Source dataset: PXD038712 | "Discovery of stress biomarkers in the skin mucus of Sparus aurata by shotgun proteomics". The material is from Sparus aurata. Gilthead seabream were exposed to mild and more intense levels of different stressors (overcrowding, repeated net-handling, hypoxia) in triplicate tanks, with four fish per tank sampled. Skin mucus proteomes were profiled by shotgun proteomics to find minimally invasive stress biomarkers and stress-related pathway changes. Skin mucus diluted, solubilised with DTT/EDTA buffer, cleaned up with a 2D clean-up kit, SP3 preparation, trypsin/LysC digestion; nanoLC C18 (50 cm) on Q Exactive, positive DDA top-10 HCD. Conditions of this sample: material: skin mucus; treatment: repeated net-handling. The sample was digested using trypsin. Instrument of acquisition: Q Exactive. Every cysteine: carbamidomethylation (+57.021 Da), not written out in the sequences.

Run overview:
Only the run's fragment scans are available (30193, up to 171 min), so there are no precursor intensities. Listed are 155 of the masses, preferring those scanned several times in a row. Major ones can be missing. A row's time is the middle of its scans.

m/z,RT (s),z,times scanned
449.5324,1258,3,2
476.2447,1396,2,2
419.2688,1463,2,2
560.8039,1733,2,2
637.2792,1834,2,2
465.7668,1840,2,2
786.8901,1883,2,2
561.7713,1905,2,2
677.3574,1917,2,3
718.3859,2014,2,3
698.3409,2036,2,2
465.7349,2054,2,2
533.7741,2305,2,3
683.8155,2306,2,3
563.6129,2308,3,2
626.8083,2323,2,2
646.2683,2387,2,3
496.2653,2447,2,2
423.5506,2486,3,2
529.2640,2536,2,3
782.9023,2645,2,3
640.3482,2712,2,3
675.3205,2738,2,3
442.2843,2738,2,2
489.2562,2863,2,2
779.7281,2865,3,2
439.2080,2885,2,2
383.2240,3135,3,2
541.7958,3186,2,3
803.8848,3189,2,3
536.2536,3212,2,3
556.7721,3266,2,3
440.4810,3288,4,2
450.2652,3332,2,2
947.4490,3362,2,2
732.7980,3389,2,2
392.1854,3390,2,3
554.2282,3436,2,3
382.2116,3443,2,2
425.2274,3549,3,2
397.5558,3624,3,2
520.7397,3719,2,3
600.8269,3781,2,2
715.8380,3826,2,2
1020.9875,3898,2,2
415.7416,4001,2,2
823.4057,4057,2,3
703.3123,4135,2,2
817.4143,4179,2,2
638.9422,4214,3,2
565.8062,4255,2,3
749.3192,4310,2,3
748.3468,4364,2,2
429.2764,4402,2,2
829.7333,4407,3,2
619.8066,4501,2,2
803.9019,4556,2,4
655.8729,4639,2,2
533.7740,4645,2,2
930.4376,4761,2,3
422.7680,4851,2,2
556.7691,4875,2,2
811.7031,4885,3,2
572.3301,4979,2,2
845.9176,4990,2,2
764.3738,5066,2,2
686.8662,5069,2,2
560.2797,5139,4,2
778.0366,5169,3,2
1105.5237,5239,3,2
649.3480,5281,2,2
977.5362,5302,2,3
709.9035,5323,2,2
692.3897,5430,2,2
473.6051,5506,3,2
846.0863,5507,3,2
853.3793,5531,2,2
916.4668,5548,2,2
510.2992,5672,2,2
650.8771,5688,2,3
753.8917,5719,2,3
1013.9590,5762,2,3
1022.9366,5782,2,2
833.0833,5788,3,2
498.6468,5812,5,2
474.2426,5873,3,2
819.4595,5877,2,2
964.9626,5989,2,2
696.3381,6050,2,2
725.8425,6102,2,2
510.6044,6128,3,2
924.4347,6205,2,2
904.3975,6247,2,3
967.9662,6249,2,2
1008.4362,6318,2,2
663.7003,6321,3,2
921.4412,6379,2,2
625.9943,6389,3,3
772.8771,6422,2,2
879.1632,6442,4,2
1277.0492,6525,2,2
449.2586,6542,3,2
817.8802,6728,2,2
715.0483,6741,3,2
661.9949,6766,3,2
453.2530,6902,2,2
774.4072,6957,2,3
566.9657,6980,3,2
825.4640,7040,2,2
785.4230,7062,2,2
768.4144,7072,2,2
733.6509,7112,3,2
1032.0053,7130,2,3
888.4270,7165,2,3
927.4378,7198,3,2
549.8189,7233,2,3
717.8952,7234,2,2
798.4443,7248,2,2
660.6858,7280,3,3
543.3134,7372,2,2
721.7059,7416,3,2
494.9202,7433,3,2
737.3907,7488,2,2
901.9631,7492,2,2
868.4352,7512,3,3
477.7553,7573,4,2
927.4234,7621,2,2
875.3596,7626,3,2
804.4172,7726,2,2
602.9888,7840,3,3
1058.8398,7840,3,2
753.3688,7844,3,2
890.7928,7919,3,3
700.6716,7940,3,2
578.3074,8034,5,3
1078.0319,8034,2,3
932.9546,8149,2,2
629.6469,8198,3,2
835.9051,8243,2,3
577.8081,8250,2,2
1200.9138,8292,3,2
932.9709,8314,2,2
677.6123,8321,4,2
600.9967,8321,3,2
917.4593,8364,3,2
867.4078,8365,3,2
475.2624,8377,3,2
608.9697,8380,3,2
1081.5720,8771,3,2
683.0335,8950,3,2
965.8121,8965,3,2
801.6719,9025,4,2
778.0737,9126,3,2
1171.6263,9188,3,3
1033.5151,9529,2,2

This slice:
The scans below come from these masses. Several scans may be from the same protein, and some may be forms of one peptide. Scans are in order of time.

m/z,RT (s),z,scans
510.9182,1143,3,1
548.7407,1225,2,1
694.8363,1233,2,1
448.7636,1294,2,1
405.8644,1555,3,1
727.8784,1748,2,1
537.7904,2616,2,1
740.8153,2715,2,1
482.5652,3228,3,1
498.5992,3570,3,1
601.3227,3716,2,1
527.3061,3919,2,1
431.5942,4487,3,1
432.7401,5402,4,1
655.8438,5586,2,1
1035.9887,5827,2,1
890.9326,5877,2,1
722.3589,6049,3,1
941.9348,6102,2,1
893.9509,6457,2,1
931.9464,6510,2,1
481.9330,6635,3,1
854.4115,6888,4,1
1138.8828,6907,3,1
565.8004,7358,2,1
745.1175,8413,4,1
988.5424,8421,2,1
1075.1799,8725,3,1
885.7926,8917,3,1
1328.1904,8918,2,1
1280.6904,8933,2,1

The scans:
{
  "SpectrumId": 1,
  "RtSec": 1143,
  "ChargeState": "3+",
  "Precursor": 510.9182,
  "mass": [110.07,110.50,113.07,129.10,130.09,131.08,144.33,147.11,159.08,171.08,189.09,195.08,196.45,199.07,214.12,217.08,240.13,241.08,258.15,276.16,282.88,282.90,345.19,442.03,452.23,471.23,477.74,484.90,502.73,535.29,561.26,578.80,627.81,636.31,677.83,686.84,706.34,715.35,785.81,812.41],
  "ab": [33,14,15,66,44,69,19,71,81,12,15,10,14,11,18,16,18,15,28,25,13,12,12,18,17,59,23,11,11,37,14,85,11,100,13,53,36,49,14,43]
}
Identified fragments: 147.11 is y1; 276.16 is y2; 812.41 is y8; 535.29 is y10(2+); 578.80 is y11(2+); 636.31 is y12(2+); 686.84 is y13(2+); 159.08 is b2; 129.10 is y1-H2O; 130.09 is y1-NH3; 258.15 is y2-H2O; 677.83 is y13-H2O(2+); 706.34 is y14-H2O(2+); 131.08 is a2; 171.08 is int. ST-H2O; 189.09 is int. ST; 199.07 is int. TD-H2O; 217.08 is int. TD; 345.19 is int. STR
Candidate: TGTDSTRPPSGPTEK (firm, 99%)

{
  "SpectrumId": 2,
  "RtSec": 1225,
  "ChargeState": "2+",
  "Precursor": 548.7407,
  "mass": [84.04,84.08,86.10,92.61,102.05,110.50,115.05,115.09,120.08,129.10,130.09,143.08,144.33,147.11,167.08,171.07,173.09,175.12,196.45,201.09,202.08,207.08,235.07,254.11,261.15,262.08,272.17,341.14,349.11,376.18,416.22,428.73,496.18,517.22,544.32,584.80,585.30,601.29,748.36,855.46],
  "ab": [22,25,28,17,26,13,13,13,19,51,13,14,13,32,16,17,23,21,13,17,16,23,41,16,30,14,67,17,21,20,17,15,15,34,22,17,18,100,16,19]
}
Identified fragments: 147.11 is y1; 261.15 is y2; 376.18 is y3; 601.29 is y5; 748.36 is y6; 235.07 is b2; 349.11 is b3; 496.18 is b4; 129.10 is y1-H2O; 130.09 is y1-NH3; 171.07 is b2-CH4SO; 207.08 is a2; 341.14 is int. PQD; 84.04 is Q-NH3 immonium; 84.08 is K-NH3 immonium; 120.08 is F immonium
Candidate: M[+15.9949]SNFPQDNK (firm, 99%)

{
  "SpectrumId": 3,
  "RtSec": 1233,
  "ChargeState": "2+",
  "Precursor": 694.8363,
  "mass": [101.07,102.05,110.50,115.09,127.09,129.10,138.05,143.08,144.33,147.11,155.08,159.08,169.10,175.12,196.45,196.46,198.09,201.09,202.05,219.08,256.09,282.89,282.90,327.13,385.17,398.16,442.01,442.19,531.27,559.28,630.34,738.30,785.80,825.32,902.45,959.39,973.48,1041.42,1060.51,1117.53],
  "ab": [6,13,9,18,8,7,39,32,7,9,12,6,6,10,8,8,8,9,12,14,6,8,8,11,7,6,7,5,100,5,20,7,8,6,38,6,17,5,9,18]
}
Identified fragments: 147.11 is y1; 531.27 is y5; 630.34 is y6; 902.45 is y9; 973.48 is y10; 1060.51 is y11; 1117.53 is y12; 559.28 is y12(2+); 143.08 is b2; 129.10 is y1-H2O; 398.16 is b5-H2O; 115.09 is a2; 159.08 is int. SA; 201.09 is int. AE; 385.17 is int. PSAE; 101.07 is Q immonium; 102.05 is E immonium
Candidate: AAEGSAGSQVPSAEK (firm, 99%)

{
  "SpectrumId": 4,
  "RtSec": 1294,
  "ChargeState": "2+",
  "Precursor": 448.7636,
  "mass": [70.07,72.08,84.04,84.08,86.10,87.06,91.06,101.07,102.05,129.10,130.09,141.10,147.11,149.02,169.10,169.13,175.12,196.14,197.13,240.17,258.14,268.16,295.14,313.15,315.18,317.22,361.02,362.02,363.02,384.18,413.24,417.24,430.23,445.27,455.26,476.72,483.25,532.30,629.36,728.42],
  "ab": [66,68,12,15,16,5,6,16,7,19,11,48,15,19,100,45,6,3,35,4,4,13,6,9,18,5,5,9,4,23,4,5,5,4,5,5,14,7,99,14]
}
Identified fragments: 147.11 is y1; 317.22 is y3; 445.27 is y4; 532.30 is y5; 629.36 is y6; 315.18 is y6(2+); 728.42 is y7; 413.24 is y8(2+); 169.10 is b2; 268.16 is b3; 129.10 is y1-H2O; 130.09 is y1-NH3; 258.14 is y5-NH3(2+); 141.10 is a2; 240.17 is a3; 169.13 is int. PV-CO; 197.13 is int. PV; 295.14 is int. PSQ-H2O; 313.15 is int. PSQ; 384.18 is int. PSQA; 483.25 is int. PSQAV; 70.07 is P immonium; 72.08 is V immonium; 84.04 is Q-NH3 immonium; 84.08 is K-NH3 immonium; 101.07 is Q immonium
Candidate: APVPSQAVK (firm, 99%)

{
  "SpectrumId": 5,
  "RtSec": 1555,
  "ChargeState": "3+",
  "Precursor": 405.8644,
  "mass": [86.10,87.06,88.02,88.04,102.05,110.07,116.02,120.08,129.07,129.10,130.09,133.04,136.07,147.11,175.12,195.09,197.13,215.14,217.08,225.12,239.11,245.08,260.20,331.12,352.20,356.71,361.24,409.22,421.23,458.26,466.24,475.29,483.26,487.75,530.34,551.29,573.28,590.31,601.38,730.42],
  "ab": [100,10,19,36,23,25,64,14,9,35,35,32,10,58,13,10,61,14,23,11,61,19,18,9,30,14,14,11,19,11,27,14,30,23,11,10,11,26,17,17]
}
Identified fragments: 147.11 is y1; 260.20 is y2; 361.24 is y3; 475.29 is y4; 590.31 is y5; 239.11 is b2; 352.20 is b3; 409.22 is b4; 466.24 is b5; 129.10 is y1-H2O; 130.09 is y1-NH3; 458.26 is y4-NH3; 573.28 is y5-NH3; 197.13 is int. TL-H2O; 215.14 is int. TL; 331.12 is int. DNT; 86.10 is L/I immonium; 87.06 is N immonium; 88.04 is D immonium; 110.07 is H immonium; 133.04 is C(cam) immonium
Candidate: THLGGCDNTLK (firm, 99%)

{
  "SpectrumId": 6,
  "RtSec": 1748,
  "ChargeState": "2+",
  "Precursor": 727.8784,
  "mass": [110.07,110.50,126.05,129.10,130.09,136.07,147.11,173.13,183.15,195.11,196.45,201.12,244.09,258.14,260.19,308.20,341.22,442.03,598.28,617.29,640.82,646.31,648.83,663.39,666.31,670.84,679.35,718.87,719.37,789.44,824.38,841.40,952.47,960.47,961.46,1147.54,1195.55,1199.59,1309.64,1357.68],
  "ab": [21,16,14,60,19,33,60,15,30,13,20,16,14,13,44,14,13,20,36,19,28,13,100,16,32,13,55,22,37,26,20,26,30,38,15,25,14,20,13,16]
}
Identified fragments: 147.11 is y1; 260.19 is y2; 789.44 is y7; 1147.54 is y10; 1357.68 is y12; 679.35 is y12(2+); 195.11 is b2; 308.20 is b3; 666.31 is b6; 824.38 is b8; 952.47 is b9; 1195.55 is b11; 598.28 is b11(2+); 129.10 is y1-H2O; 130.09 is y1-NH3; 670.84 is y12-NH3(2+); 718.87 is parent-H2O(2+); 719.37 is parent-NH3(2+); 244.09 is int. EN
Candidate: PPIENDTGKNELK (firm, 99%)

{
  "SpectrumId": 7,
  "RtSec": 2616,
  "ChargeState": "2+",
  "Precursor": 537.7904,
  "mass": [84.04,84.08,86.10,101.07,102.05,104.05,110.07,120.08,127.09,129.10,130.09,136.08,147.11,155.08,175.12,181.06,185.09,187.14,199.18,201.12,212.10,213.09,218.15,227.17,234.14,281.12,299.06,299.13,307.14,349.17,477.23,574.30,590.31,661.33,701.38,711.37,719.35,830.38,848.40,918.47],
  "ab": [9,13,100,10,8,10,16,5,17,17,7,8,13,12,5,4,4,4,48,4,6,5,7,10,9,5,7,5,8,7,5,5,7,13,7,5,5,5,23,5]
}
Identified fragments: 147.11 is y1; 234.14 is y2; 349.17 is y3; 477.23 is y4; 590.31 is y5; 719.35 is y6; 848.40 is y7; 227.17 is b2; 129.10 is y1-H2O; 130.09 is y1-NH3; 830.38 is y7-H2O; 199.18 is a2; 84.04 is E-H2O immonium; 84.08 is K-NH3 immonium; 86.10 is L/I immonium; 101.07 is Q immonium; 102.05 is E immonium
Candidate: LIEELQDSK (good, 90%)

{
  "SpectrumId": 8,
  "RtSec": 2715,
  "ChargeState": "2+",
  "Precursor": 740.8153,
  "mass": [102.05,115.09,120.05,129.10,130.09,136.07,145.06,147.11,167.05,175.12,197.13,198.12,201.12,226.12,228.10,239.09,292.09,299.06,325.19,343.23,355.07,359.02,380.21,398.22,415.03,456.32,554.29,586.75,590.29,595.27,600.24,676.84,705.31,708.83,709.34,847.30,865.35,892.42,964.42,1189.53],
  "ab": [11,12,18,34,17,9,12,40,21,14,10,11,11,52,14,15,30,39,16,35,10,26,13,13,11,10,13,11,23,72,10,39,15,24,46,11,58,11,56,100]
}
Identified fragments: 147.11 is y1; 343.23 is y3; 590.29 is y5; 705.31 is y6; 865.35 is y7; 964.42 is y8; 1189.53 is y10; 595.27 is y10(2+); 145.06 is b2; 292.09 is b3; 129.10 is y1-H2O; 130.09 is y1-NH3; 586.75 is y10-NH3(2+); 228.10 is b3-CH4SO; 197.13 is int. PV; 198.12 is int. PQ-CO; 226.12 is int. PQ; 325.19 is int. PQV; 600.24 is int. PQVCD
Candidate: SGM[+15.9949]PQVCDSCPVK (firm, 99%)

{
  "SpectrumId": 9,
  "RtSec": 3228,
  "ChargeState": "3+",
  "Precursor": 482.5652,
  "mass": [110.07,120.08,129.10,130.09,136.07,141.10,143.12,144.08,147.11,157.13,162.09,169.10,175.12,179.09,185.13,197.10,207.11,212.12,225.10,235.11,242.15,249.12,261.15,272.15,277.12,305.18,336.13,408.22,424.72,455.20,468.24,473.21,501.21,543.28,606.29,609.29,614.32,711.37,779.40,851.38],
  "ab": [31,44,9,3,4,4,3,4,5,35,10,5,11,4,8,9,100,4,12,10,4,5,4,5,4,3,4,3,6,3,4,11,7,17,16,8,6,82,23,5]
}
Identified fragments: 175.12 is y1; 543.28 is y5; 272.15 is y5(2+); 614.32 is y6; 711.37 is y7; 424.72 is y8(2+); 468.24 is y9(2+); 606.29 is y11(2+); 235.11 is b2; 207.11 is a2; 141.10 is int. PA-CO; 169.10 is int. PA; 197.10 is int. SH-CO; 225.10 is int. SH; 249.12 is int. FE-CO; 277.12 is int. FE; 408.22 is int. PAPAA; 501.21 is int. FESH; 110.07 is H immonium; 120.08 is F immonium
Candidate: SFFESHPAPAAER (firm, 99%)

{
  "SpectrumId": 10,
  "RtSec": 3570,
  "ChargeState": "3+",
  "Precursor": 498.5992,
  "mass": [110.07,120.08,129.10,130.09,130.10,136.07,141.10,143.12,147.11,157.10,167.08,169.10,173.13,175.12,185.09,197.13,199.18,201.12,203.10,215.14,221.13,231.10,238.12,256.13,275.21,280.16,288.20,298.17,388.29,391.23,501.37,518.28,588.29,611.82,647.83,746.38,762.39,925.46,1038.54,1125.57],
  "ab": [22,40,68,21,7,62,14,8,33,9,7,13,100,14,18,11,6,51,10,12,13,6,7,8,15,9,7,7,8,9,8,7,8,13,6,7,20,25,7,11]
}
Identified fragments: 147.11 is y1; 275.21 is y2; 388.29 is y3; 762.39 is y7; 925.46 is y8; 1038.54 is y9; 1125.57 is y10; 611.82 is y11(2+); 201.12 is b2; 129.10 is y1-H2O; 130.09 is y1-NH3; 173.13 is a2; 141.10 is int. AP-CO; 157.10 is int. PS-CO; 167.08 is int. PS-H2O; 169.10 is int. AP; 185.09 is int. PS; 238.12 is int. APS-H2O; 256.13 is int. APS; 280.16 is int. PSI-H2O; 298.17 is int. PSI; 136.07 is Y immonium
Candidate: SLAPSIYGSDDLKK (firm, 99%)

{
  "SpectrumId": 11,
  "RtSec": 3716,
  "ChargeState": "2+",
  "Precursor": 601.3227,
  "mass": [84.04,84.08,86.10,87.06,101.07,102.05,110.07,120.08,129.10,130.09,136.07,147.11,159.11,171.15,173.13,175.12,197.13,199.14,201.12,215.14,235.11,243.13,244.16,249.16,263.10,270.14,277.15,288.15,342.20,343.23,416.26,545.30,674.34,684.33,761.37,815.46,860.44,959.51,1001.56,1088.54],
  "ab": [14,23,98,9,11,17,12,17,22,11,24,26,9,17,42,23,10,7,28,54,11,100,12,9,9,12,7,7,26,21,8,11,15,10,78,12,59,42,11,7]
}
Identified fragments: 175.12 is y1; 416.26 is y3; 545.30 is y4; 674.34 is y5; 761.37 is y6; 860.44 is y7; 959.51 is y8; 1088.54 is y9; 243.13 is b2; 342.20 is b3; 215.14 is a2; 171.15 is int. VV-CO; 199.14 is int. VV; 84.04 is E-H2O immonium; 86.10 is L/I immonium; 101.07 is Q immonium; 102.05 is E immonium
Candidate: LEVVSEELQR (firm, 99%)

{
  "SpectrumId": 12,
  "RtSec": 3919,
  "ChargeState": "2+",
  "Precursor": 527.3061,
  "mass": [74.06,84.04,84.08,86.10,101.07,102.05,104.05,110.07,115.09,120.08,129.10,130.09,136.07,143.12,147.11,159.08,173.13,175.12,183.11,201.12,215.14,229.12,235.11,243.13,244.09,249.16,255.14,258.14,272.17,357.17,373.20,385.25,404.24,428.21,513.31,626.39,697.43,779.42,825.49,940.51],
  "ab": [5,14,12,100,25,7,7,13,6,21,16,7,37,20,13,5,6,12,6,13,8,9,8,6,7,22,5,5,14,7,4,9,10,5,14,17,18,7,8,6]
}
Identified fragments: 175.12 is y1; 272.17 is y2; 385.25 is y3; 513.31 is y4; 626.39 is y5; 697.43 is y6; 825.49 is y7; 940.51 is y8; 229.12 is b2; 357.17 is b3; 428.21 is b4; 255.14 is y2-NH3; 201.12 is a2; 244.09 is int. DQ; 84.04 is Q-NH3 immonium; 86.10 is L/I immonium; 101.07 is Q immonium
Candidate: LDQAIQLPR (firm, 99%)

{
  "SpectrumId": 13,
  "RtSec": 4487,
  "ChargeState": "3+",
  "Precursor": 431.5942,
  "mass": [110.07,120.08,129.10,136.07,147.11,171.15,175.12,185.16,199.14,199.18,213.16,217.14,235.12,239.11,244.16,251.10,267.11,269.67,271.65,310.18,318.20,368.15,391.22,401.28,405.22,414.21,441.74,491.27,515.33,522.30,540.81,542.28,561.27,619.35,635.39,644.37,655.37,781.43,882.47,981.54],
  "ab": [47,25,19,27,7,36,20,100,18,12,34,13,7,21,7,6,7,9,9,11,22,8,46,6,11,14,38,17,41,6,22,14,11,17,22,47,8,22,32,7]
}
Identified fragments: 175.12 is y1; 515.33 is y5; 644.37 is y6; 781.43 is y7; 391.22 is y7(2+); 882.47 is y8; 441.74 is y8(2+); 981.54 is y9; 491.27 is y9(2+); 540.81 is y10(2+); 213.16 is b2; 185.16 is a2; 171.15 is int. VV-CO; 199.14 is int. VV; 239.11 is int. TH; 267.11 is int. HE; 368.15 is int. THE; 110.07 is H immonium
Candidate: VIVVTHEGLLGR (firm, 99%)

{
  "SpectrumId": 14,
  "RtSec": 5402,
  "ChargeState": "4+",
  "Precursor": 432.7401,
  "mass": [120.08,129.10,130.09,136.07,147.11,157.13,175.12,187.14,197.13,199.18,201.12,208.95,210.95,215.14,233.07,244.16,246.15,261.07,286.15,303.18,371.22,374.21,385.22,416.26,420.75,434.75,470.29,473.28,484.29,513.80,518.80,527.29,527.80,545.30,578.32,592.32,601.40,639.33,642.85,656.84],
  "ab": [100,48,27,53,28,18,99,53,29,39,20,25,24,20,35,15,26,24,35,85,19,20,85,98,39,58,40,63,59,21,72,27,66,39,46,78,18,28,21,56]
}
Compared with scan 11, the neutral mass is about 526.30 Da heavier. Recurring here: scan 11's y1, y3 and y4.
Identified fragments: 175.12 is y1; 303.18 is y2; 416.26 is y3; 545.30 is y4; 385.22 is b6(2+); 434.75 is b7(2+); 484.29 is b8(2+); 527.80 is b9(2+); 592.32 is b10(2+); 656.84 is b11(2+); 286.15 is y2-NH3; 527.29 is y4-H2O; 120.08 is b2-NH3(2+); 518.80 is b9-H2O(2+)
Candidate: VRDRLEVVSEELQR (firm, 99%)

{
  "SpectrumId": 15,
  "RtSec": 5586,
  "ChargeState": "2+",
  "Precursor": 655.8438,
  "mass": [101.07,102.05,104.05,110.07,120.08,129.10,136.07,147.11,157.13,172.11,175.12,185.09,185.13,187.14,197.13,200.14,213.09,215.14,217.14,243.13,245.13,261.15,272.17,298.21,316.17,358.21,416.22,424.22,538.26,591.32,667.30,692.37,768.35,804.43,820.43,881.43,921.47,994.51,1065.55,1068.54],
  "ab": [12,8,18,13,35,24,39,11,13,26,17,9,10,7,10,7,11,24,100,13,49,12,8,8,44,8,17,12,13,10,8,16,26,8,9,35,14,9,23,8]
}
Identified fragments: 175.12 is y1; 272.17 is y2; 591.32 is y5; 692.37 is y6; 820.43 is y7; 921.47 is y8; 1068.54 is y9; 243.13 is b2; 102.05 is a1; 215.14 is a2; 101.07 is Q immonium; 120.08 is F immonium
Candidate: ELFTQTFATPR (firm, 98%)

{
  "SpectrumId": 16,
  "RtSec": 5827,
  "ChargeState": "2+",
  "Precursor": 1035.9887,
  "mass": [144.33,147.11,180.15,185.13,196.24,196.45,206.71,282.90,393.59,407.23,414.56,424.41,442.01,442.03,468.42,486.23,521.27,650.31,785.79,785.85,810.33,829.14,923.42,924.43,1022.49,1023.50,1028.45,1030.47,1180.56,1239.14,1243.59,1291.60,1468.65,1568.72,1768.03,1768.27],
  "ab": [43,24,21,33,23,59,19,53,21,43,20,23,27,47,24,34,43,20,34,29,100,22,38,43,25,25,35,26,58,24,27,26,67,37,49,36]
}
Identified fragments: 147.11 is y1; 407.23 is y3; 521.27 is y4; 650.31 is y5; 810.33 is y6; 923.42 is y7; 1022.49 is y8; 1180.56 is y10; 1468.65 is y12; 185.13 is b2; 1291.60 is y11-NH3; 486.23 is b5-H2O; 924.43 is y7 M+1; 1023.50 is y8 M+1
Candidate: ALMTSVCQSAVICENPYK (firm, 99%)

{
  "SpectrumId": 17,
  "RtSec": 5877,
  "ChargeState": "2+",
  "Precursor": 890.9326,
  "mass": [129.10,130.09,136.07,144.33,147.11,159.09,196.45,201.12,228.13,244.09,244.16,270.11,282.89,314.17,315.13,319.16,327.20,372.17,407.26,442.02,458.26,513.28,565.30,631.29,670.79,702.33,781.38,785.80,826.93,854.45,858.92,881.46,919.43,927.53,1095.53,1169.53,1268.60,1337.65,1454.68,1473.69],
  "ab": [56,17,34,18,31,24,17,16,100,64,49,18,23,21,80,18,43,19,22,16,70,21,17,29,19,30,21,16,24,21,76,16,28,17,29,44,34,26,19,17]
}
Identified fragments: 147.11 is y1; 458.26 is y4; 919.43 is y9; 1169.53 is y11; 1268.60 is y12; 1454.68 is y13; 228.13 is b2; 327.20 is b3; 513.28 is b4; 129.10 is y1-H2O; 130.09 is y1-NH3; 136.07 is Y immonium; 159.09 is W immonium
Candidate: LNVWVSYSSSAEPVDK (good, 90%)

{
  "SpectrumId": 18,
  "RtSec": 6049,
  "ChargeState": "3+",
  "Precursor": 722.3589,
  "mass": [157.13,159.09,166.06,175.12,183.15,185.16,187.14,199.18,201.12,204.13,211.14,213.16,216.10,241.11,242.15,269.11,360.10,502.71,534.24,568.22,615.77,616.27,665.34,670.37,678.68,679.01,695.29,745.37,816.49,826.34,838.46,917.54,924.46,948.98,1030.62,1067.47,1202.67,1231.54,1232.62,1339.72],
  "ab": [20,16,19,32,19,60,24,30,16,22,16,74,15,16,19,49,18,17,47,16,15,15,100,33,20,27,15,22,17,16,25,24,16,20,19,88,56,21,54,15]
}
Identified fragments: 175.12 is y1; 816.49 is y7; 917.54 is y8; 1030.62 is y9; 1202.67 is y11; 1339.72 is y12; 670.37 is y12(2+); 948.98 is y17(2+); 678.68 is y18(3+); 269.11 is b2; 826.34 is b7; 568.22 is b10(2+); 241.11 is a2; 360.10 is int. DED; 679.01 is y18(3+) M+1
Candidate: MHDEDVVHGDLTTSNILLR (good, 90%)

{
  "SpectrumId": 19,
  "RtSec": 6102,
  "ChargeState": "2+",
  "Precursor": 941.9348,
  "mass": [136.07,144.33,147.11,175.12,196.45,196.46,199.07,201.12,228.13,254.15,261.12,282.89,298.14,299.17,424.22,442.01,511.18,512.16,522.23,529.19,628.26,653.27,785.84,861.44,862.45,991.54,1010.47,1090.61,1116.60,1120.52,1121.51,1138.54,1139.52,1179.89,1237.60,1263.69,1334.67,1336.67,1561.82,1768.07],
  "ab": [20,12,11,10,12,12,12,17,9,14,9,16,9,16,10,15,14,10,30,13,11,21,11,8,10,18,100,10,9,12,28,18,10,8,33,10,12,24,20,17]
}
Identified fragments: 147.11 is y1; 522.23 is y5; 653.27 is y6; 1010.47 is y9; 1138.54 is y10; 1237.60 is y11; 1336.67 is y12; 1120.52 is y10-H2O; 1121.51 is y10-NH3; 529.19 is b5-H2O; 628.26 is b6-H2O; 228.13 is int. VQ
Candidate: ENSSEVVQPFLMGCGTK (good, 90%)

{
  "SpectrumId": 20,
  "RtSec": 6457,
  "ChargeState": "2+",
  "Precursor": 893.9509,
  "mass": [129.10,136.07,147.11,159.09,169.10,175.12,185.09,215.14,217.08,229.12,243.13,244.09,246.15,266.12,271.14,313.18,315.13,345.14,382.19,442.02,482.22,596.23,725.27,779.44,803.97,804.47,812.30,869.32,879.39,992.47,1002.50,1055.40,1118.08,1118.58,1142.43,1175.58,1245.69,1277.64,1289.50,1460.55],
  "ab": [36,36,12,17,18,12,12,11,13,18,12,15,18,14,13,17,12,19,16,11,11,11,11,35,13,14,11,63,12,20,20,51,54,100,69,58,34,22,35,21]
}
Identified fragments: 175.12 is y1; 246.15 is y2; 879.39 is y8; 992.47 is y9; 1277.64 is y12; 382.19 is b3
Candidate: LMHQTALLSTAMQDAR (good, 90%)

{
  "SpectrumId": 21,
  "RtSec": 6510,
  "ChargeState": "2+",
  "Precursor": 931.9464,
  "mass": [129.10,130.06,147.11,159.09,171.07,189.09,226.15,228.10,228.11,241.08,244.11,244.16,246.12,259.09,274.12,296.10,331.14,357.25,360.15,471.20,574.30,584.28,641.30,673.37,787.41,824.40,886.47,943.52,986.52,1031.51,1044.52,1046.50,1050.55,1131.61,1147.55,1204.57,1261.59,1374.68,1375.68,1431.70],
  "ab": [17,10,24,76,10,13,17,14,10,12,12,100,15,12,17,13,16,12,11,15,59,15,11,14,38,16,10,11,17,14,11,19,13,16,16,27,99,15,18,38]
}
Identified fragments: 147.11 is y1; 244.16 is y2; 357.25 is y3; 574.30 is y5; 673.37 is y6; 787.41 is y7; 886.47 is y8; 1046.50 is y9; 1147.55 is y10; 1204.57 is y11; 1261.59 is y12; 1374.68 is y13; 1431.70 is y14; 129.10 is y1-H2O; 226.15 is y2-H2O; 228.10 is b3-H2O; 471.20 is b5-H2O; 584.28 is b6-H2O; 641.30 is b7-H2O; 171.07 is int. TS-H2O; 189.09 is int. TS; 244.11 is int. WG; 246.12 is int. SW-CO; 274.12 is int. SW; 331.14 is int. SWG; 159.09 is W immonium; 1375.68 is y13 M+1
Candidate: GTSWGLGGTCVNVGCIPK (firm, 99%)

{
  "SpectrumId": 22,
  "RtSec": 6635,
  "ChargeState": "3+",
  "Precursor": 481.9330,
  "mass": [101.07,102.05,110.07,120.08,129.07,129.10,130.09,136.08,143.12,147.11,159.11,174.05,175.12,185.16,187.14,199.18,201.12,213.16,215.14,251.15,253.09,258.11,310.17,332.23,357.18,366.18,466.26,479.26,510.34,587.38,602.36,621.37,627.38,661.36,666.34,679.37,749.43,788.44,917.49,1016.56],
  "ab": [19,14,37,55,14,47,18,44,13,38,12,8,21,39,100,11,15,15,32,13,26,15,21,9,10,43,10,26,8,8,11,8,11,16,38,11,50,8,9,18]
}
Identified fragments: 147.11 is y1; 310.17 is y2; 666.34 is y6; 253.09 is b2; 366.18 is b3; 479.26 is b4; 679.37 is b6; 129.10 is y1-H2O; 130.09 is y1-NH3; 661.36 is b6-H2O; 258.11 is int. GAE; 357.18 is int. VGAE; 102.05 is E immonium; 110.07 is H immonium; 136.08 is Y immonium
Candidate: DHLLLSVGAEVYK (firm, 99%)

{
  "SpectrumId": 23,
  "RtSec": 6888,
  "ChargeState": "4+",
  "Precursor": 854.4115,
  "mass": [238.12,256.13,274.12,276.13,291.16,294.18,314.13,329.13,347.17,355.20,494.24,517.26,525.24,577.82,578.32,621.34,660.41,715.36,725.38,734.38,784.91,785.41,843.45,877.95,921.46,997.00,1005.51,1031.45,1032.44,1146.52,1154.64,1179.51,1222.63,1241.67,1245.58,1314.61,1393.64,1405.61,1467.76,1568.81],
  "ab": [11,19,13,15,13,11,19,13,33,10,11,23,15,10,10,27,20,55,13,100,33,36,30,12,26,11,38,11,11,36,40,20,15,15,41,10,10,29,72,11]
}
Identified fragments: 291.16 is y3; 517.26 is y5; 715.36 is y7; 843.45 is y8; 1154.64 is y11; 577.82 is y11(2+); 1241.67 is y12; 621.34 is y12(2+); 1467.76 is y14; 734.38 is y14(2+); 1568.81 is y15; 784.91 is y15(2+); 877.95 is y16(2+); 921.46 is y17(2+); 1005.51 is y19(2+); 347.17 is b3; 494.24 is b4; 1146.52 is b10; 1245.58 is b11; 1405.61 is b12; 725.38 is y14-H2O(2+); 997.00 is y19-NH3(2+); 238.12 is int. PAS-H2O; 256.13 is int. PAS; 274.12 is int. SW; 276.13 is int. FQ; 314.13 is int. PES; 329.13 is int. CPA; 578.32 is y11(2+) M+1; 785.41 is y15(2+) M+1
Candidate: AFQFVETHGEVCPASWTPESPTIKPTPEGSK (firm, 99%)

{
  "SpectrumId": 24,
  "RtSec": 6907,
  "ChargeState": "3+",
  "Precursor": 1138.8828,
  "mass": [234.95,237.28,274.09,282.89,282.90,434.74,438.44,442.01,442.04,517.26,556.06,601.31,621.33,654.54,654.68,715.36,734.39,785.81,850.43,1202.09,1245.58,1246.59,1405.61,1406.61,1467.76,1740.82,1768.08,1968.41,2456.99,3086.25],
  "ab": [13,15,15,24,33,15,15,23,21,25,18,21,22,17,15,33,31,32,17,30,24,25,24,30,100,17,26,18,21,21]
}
Same neutral mass as scan 23, at another charge and at about the same time. The peaks in common include that scan's b11, b12, y5, y7, y12(2+), y14 and y14(2+).
Identified fragments: 517.26 is y5; 715.36 is y7; 621.33 is y12(2+); 1467.76 is y14; 734.39 is y14(2+); 1245.58 is b11; 1405.61 is b12; 1246.59 is b11 M+1; 1406.61 is b12 M+1
Candidate: AFQFVETHGEVCPASWTPESPTIKPTPEGSK (tentative, 60%)

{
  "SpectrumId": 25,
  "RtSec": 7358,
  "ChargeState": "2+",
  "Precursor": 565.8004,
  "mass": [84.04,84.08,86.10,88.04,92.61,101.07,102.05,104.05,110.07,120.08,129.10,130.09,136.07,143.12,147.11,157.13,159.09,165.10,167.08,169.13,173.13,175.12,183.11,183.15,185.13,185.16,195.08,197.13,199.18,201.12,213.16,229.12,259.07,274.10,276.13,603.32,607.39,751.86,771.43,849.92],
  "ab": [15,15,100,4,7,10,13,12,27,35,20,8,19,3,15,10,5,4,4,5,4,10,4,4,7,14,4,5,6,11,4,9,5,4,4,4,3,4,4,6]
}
Identified fragments: 147.11 is y1; 771.43 is y6; 229.12 is b2; 129.10 is y1-H2O; 130.09 is y1-NH3; 201.12 is a2; 84.04 is E-H2O immonium; 84.08 is K-NH3 immonium; 86.10 is L/I immonium; 88.04 is D immonium; 102.05 is E immonium; 104.05 is M immonium; 159.09 is W immonium
Candidate: LDMPEVLWK (speculative, 30%)

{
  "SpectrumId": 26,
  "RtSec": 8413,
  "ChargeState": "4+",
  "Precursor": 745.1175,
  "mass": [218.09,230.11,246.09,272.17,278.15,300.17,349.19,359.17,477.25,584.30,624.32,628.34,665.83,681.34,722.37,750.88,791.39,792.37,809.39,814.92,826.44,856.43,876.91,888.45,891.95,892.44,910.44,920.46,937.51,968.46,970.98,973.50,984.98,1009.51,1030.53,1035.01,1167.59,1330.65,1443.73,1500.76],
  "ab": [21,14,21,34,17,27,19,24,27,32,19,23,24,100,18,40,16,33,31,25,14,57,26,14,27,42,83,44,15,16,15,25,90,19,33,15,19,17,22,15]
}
Identified fragments: 278.15 is y2; 349.19 is y3; 477.25 is y5; 624.32 is y6; 681.34 is y7; 809.39 is y8; 910.44 is y9; 1009.51 is y10; 826.44 is b7; 1030.53 is b9; 1167.59 is b10; 584.30 is b10(2+); 1330.65 is b11; 665.83 is b11(2+); 1443.73 is b12; 722.37 is b12(2+); 1500.76 is b13; 750.88 is b13(2+); 856.43 is b15(2+); 891.95 is b16(2+); 920.46 is b17(2+); 984.98 is b18(2+); 792.37 is y8-NH3; 230.11 is int. TQ; 892.44 is b16(2+) M+1
Candidate: LDNDRVIGFHYLGPNAGEVTQGFGAAMK (firm, 99%)

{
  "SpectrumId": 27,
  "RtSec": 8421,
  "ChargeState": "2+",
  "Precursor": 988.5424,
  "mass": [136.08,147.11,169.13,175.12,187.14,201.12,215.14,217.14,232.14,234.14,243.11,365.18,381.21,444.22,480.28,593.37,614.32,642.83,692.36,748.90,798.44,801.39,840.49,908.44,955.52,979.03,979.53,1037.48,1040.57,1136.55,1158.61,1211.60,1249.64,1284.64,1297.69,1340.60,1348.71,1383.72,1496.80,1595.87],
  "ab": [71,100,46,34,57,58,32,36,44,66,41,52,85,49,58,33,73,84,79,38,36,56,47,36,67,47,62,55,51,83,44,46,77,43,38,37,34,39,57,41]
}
Identified fragments: 147.11 is y1; 234.14 is y2; 381.21 is y3; 480.28 is y4; 593.37 is y5; 614.32 is b5; 840.49 is b7; 955.52 is b8; 1284.64 is b11; 642.83 is b11(2+); 1383.72 is b12; 692.36 is b12(2+); 1496.80 is b13; 748.90 is b13(2+); 1595.87 is b14; 798.44 is b14(2+); 979.53 is parent-H2O(2+); 243.11 is int. NQ
Candidate: TRIQDLIDSNQVLVFSK (firm, 99%)

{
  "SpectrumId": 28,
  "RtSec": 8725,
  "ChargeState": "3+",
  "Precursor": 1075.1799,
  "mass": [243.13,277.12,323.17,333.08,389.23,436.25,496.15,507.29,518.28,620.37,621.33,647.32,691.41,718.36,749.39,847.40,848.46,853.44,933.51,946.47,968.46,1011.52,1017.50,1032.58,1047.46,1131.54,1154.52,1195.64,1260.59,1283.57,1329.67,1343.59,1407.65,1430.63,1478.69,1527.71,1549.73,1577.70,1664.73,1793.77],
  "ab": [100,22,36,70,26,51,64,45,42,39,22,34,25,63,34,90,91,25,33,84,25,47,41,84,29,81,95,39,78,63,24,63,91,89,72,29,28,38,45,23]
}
Identified fragments: 389.23 is y3; 518.28 is y4; 647.32 is y5; 718.36 is y6; 847.40 is y7; 946.47 is y8; 1017.50 is y9; 1131.54 is y10; 1260.59 is y11; 1407.65 is y12; 1478.69 is y13; 1549.73 is y14; 507.29 is b5; 620.37 is b6; 691.41 is b7; 933.51 is b10; 1032.58 is b11; 1195.64 is b12; 1527.71 is b15; 243.13 is int. EL; 277.12 is int. FE; 323.17 is int. PPQ; 333.08 is int. CGD; 436.25 is int. LPPQ; 496.15 is int. YCGD; 621.33 is int. PPQIAN
Candidate: ALPPQIANGAVYCGDFAAFENAVEAEELEK (firm, 99%)

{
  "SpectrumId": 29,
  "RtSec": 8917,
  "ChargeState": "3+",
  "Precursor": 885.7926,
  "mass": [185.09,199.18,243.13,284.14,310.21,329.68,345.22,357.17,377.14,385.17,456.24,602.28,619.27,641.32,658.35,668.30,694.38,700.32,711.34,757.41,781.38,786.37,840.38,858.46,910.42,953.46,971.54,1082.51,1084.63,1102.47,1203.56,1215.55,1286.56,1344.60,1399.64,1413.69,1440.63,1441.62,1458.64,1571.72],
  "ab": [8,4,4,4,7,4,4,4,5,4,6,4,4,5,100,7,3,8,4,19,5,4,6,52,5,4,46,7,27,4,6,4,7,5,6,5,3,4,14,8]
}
Identified fragments: 345.22 is y3; 658.35 is y6; 329.68 is y6(2+); 757.41 is y7; 858.46 is y8; 971.54 is y9; 1084.63 is y10; 357.17 is b4; 711.34 is b7; 840.38 is b8; 953.46 is b9; 1082.51 is b10; 1344.60 is b12; 1458.64 is b13; 1571.72 is b14; 641.32 is y6-NH3; 1440.63 is b13-H2O; 1441.62 is b13-NH3; 185.09 is int. PS; 243.13 is int. EL; 284.14 is int. PW; 377.14 is int. FDN; 385.17 is int. PSEA; 456.24 is int. DNII; 668.30 is int. PSPWAE
Candidate: TAPSPWAELEFDNIILTVPSEAVR (firm, 99%)

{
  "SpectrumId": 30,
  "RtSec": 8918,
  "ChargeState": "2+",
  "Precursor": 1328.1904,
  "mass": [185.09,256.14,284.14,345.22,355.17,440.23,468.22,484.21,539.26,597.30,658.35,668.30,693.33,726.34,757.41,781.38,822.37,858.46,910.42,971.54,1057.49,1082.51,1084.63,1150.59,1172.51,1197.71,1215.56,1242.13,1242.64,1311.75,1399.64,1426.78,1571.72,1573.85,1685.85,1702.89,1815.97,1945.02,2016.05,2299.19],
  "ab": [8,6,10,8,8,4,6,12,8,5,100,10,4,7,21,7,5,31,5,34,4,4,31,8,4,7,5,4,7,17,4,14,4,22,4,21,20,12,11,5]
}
Same neutral mass as scan 29, in a different charge state and at about the same time. Shared peaks include that scan's b10, b14, y3, y6, y7, y8, y9 and y10.
Identified fragments: 345.22 is y3; 658.35 is y6; 757.41 is y7; 858.46 is y8; 971.54 is y9; 1084.63 is y10; 1197.71 is y11; 1311.75 is y12; 1426.78 is y13; 1573.85 is y14; 1702.89 is y15; 1815.97 is y16; 1945.02 is y17; 2016.05 is y18; 2299.19 is y20; 1242.13 is y22(2+); 1082.51 is b10; 1571.72 is b14; 1685.85 is y15-NH3; 693.33 is b7-H2O; 822.37 is b8-H2O; 185.09 is int. PS; 256.14 is int. PW-CO; 284.14 is int. PW; 355.17 is int. PWA; 468.22 is int. PSPW; 484.21 is int. PWAE; 539.26 is int. PSPWA; 597.30 is int. PWAEL; 668.30 is int. PSPWAE; 726.34 is int. PWAELE
Candidate: TAPSPWAELEFDNIILTVPSEAVR (firm, 99%)

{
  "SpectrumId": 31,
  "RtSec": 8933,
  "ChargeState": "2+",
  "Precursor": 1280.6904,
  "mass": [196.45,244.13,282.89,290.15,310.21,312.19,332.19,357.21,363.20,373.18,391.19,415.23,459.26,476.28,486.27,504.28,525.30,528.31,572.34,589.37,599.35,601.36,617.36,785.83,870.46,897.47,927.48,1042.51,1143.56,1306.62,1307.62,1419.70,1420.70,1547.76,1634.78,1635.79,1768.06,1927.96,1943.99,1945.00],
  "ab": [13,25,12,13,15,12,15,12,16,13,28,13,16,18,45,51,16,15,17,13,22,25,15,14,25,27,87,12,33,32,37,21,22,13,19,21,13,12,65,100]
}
Identified fragments: 601.36 is y6; 870.46 is y9; 927.48 is y10; 1042.51 is y11; 1143.56 is y12; 1306.62 is y13; 1419.70 is y14; 1547.76 is y15; 1634.78 is y16; 1943.99 is y19; 244.13 is b3; 391.19 is b4; 504.28 is b5; 617.36 is b6; 373.18 is b4-H2O; 486.27 is b5-H2O; 599.35 is b6-H2O; 363.20 is a4; 476.28 is a5; 589.37 is a6; 290.15 is int. AAF; 310.21 is int. LPV; 332.19 is int. AFL; 525.30 is int. PVLSQ; 1307.62 is y13 M+1; 1420.70 is y14 M+1; 1635.79 is y16 M+1; 1945.00 is y19 M+1
Candidate: TAAFLLPVLSQIYTDGPGDALQAAK (firm, 99%)

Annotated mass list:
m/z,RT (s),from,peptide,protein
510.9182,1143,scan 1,TGTDSTRPPSGPTEK,MON2
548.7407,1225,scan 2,M[+15.9949]SNFPQDNK,Si:ch211-210b2.2 (A0A671TIB5)
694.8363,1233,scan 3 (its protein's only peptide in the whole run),AAEGSAGSQVPSAEK,TP53BP2 (rests on one peptide)
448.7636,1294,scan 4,APVPSQAVK,Si:ch211-210b2.2 (A0A671TIB5)
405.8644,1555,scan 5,THLGGCDNTLK,TXNRD3
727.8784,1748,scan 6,PPIENDTGKNELK,TXNRD3
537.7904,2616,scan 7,LIEELQDSK,EIF4G1
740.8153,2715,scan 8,SGM[+15.9949]PQVCDSCPVK,Si:ch211-210b2.2 (A0A671TIB5)
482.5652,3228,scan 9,SFFESHPAPAAER,NPEPPS
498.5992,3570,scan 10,SLAPSIYGSDDLKK,MCM5
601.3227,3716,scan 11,LEVVSEELQR,rpz4
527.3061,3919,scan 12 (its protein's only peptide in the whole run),LDQAIQLPR,Uncharacterized protein (A0A671TMP3) (rests on one peptide)
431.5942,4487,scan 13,VIVVTHEGLLGR,Si:ch211-210b2.2 (A0A671TIB5)
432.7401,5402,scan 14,VRDRLEVVSEELQR,rpz4
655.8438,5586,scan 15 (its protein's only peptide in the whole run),ELFTQTFATPR,BRIX1 (rests on one peptide)
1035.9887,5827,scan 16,ALMTSVCQSAVICENPYK,EIF4G1
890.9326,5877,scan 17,LNVWVSYSSSAEPVDK,rpz4
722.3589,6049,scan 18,MHDEDVVHGDLTTSNILLR,TP53RK
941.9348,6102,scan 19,ENSSEVVQPFLMGCGTK,MON2
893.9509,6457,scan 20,LMHQTALLSTAMQDAR,TXNRD3
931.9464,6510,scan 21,GTSWGLGGTCVNVGCIPK,TXNRD3
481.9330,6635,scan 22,DHLLLSVGAEVYK,Si:ch211-210b2.2 (A0A671TIB5)
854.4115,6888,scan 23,AFQFVETHGEVCPASWTPESPTIKPTPEGSK,PRDX3
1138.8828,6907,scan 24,AFQFVETHGEVCPASWTPESPTIKPTPEGSK (uncertain),"PRDX3, if the peptide is right"
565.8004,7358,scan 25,LDMPEVLWK (only a guess),"CRNKL1, if the peptide is right"
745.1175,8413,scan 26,LDNDRVIGFHYLGPNAGEVTQGFGAAMK,TXNRD3
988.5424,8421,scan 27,TRIQDLIDSNQVLVFSK,TXNRD3
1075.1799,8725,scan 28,ALPPQIANGAVYCGDFAAFENAVEAEELEK,SH3 domain-binding glutamic acid-rich-like protein 3 (A0A671VR41)
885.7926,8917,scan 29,TAPSPWAELEFDNIILTVPSEAVR,Si:ch211-210b2.2 (A0A671TIB5)
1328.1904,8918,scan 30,TAPSPWAELEFDNIILTVPSEAVR,Si:ch211-210b2.2 (A0A671TIB5)
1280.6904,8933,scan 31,TAAFLLPVLSQIYTDGPGDALQAAK,RNA helicase (A0A671TVN7)

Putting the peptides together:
- Scans 1 and 19: 2 peptides of Protein MON2 homolog (MON2, A0A671Z071). These scans cover residues 61-77 and 1265-1279 of its 1727 residues.
- Scans 2, 4, 8, 13, 22, 29 and 30: 6 peptides of Si:ch211-210b2.2 (LOC115569421, A0A671TIB5). These scans cover residues 276-287, 409-417, 482-494, 498-510, 659-682 and 858-866 of its 918 residues.
- Scans 5, 6, 20, 21, 26 and 27: 6 peptides of thioredoxin-disulfide reductase (NADPH) (TXNRD3, A0A671V0E3). These scans cover residues 2-31, 86-96, 153-170, 172-187 and 533-560 of its 602 residues.
- Scans 7 and 16: 2 peptides of Eukaryotic translation initiation factor 4 gamma 1 (EIF4G1, A0A671XZG8). These scans cover residues 998-1006 and 1627-1644 of its 1745 residues.
- Scans 11, 14 and 17: 3 peptides of Rapunzel 4 (rpz4, A0A671W923). These scans cover residues 70-83 and 309-324 of its 391 residues.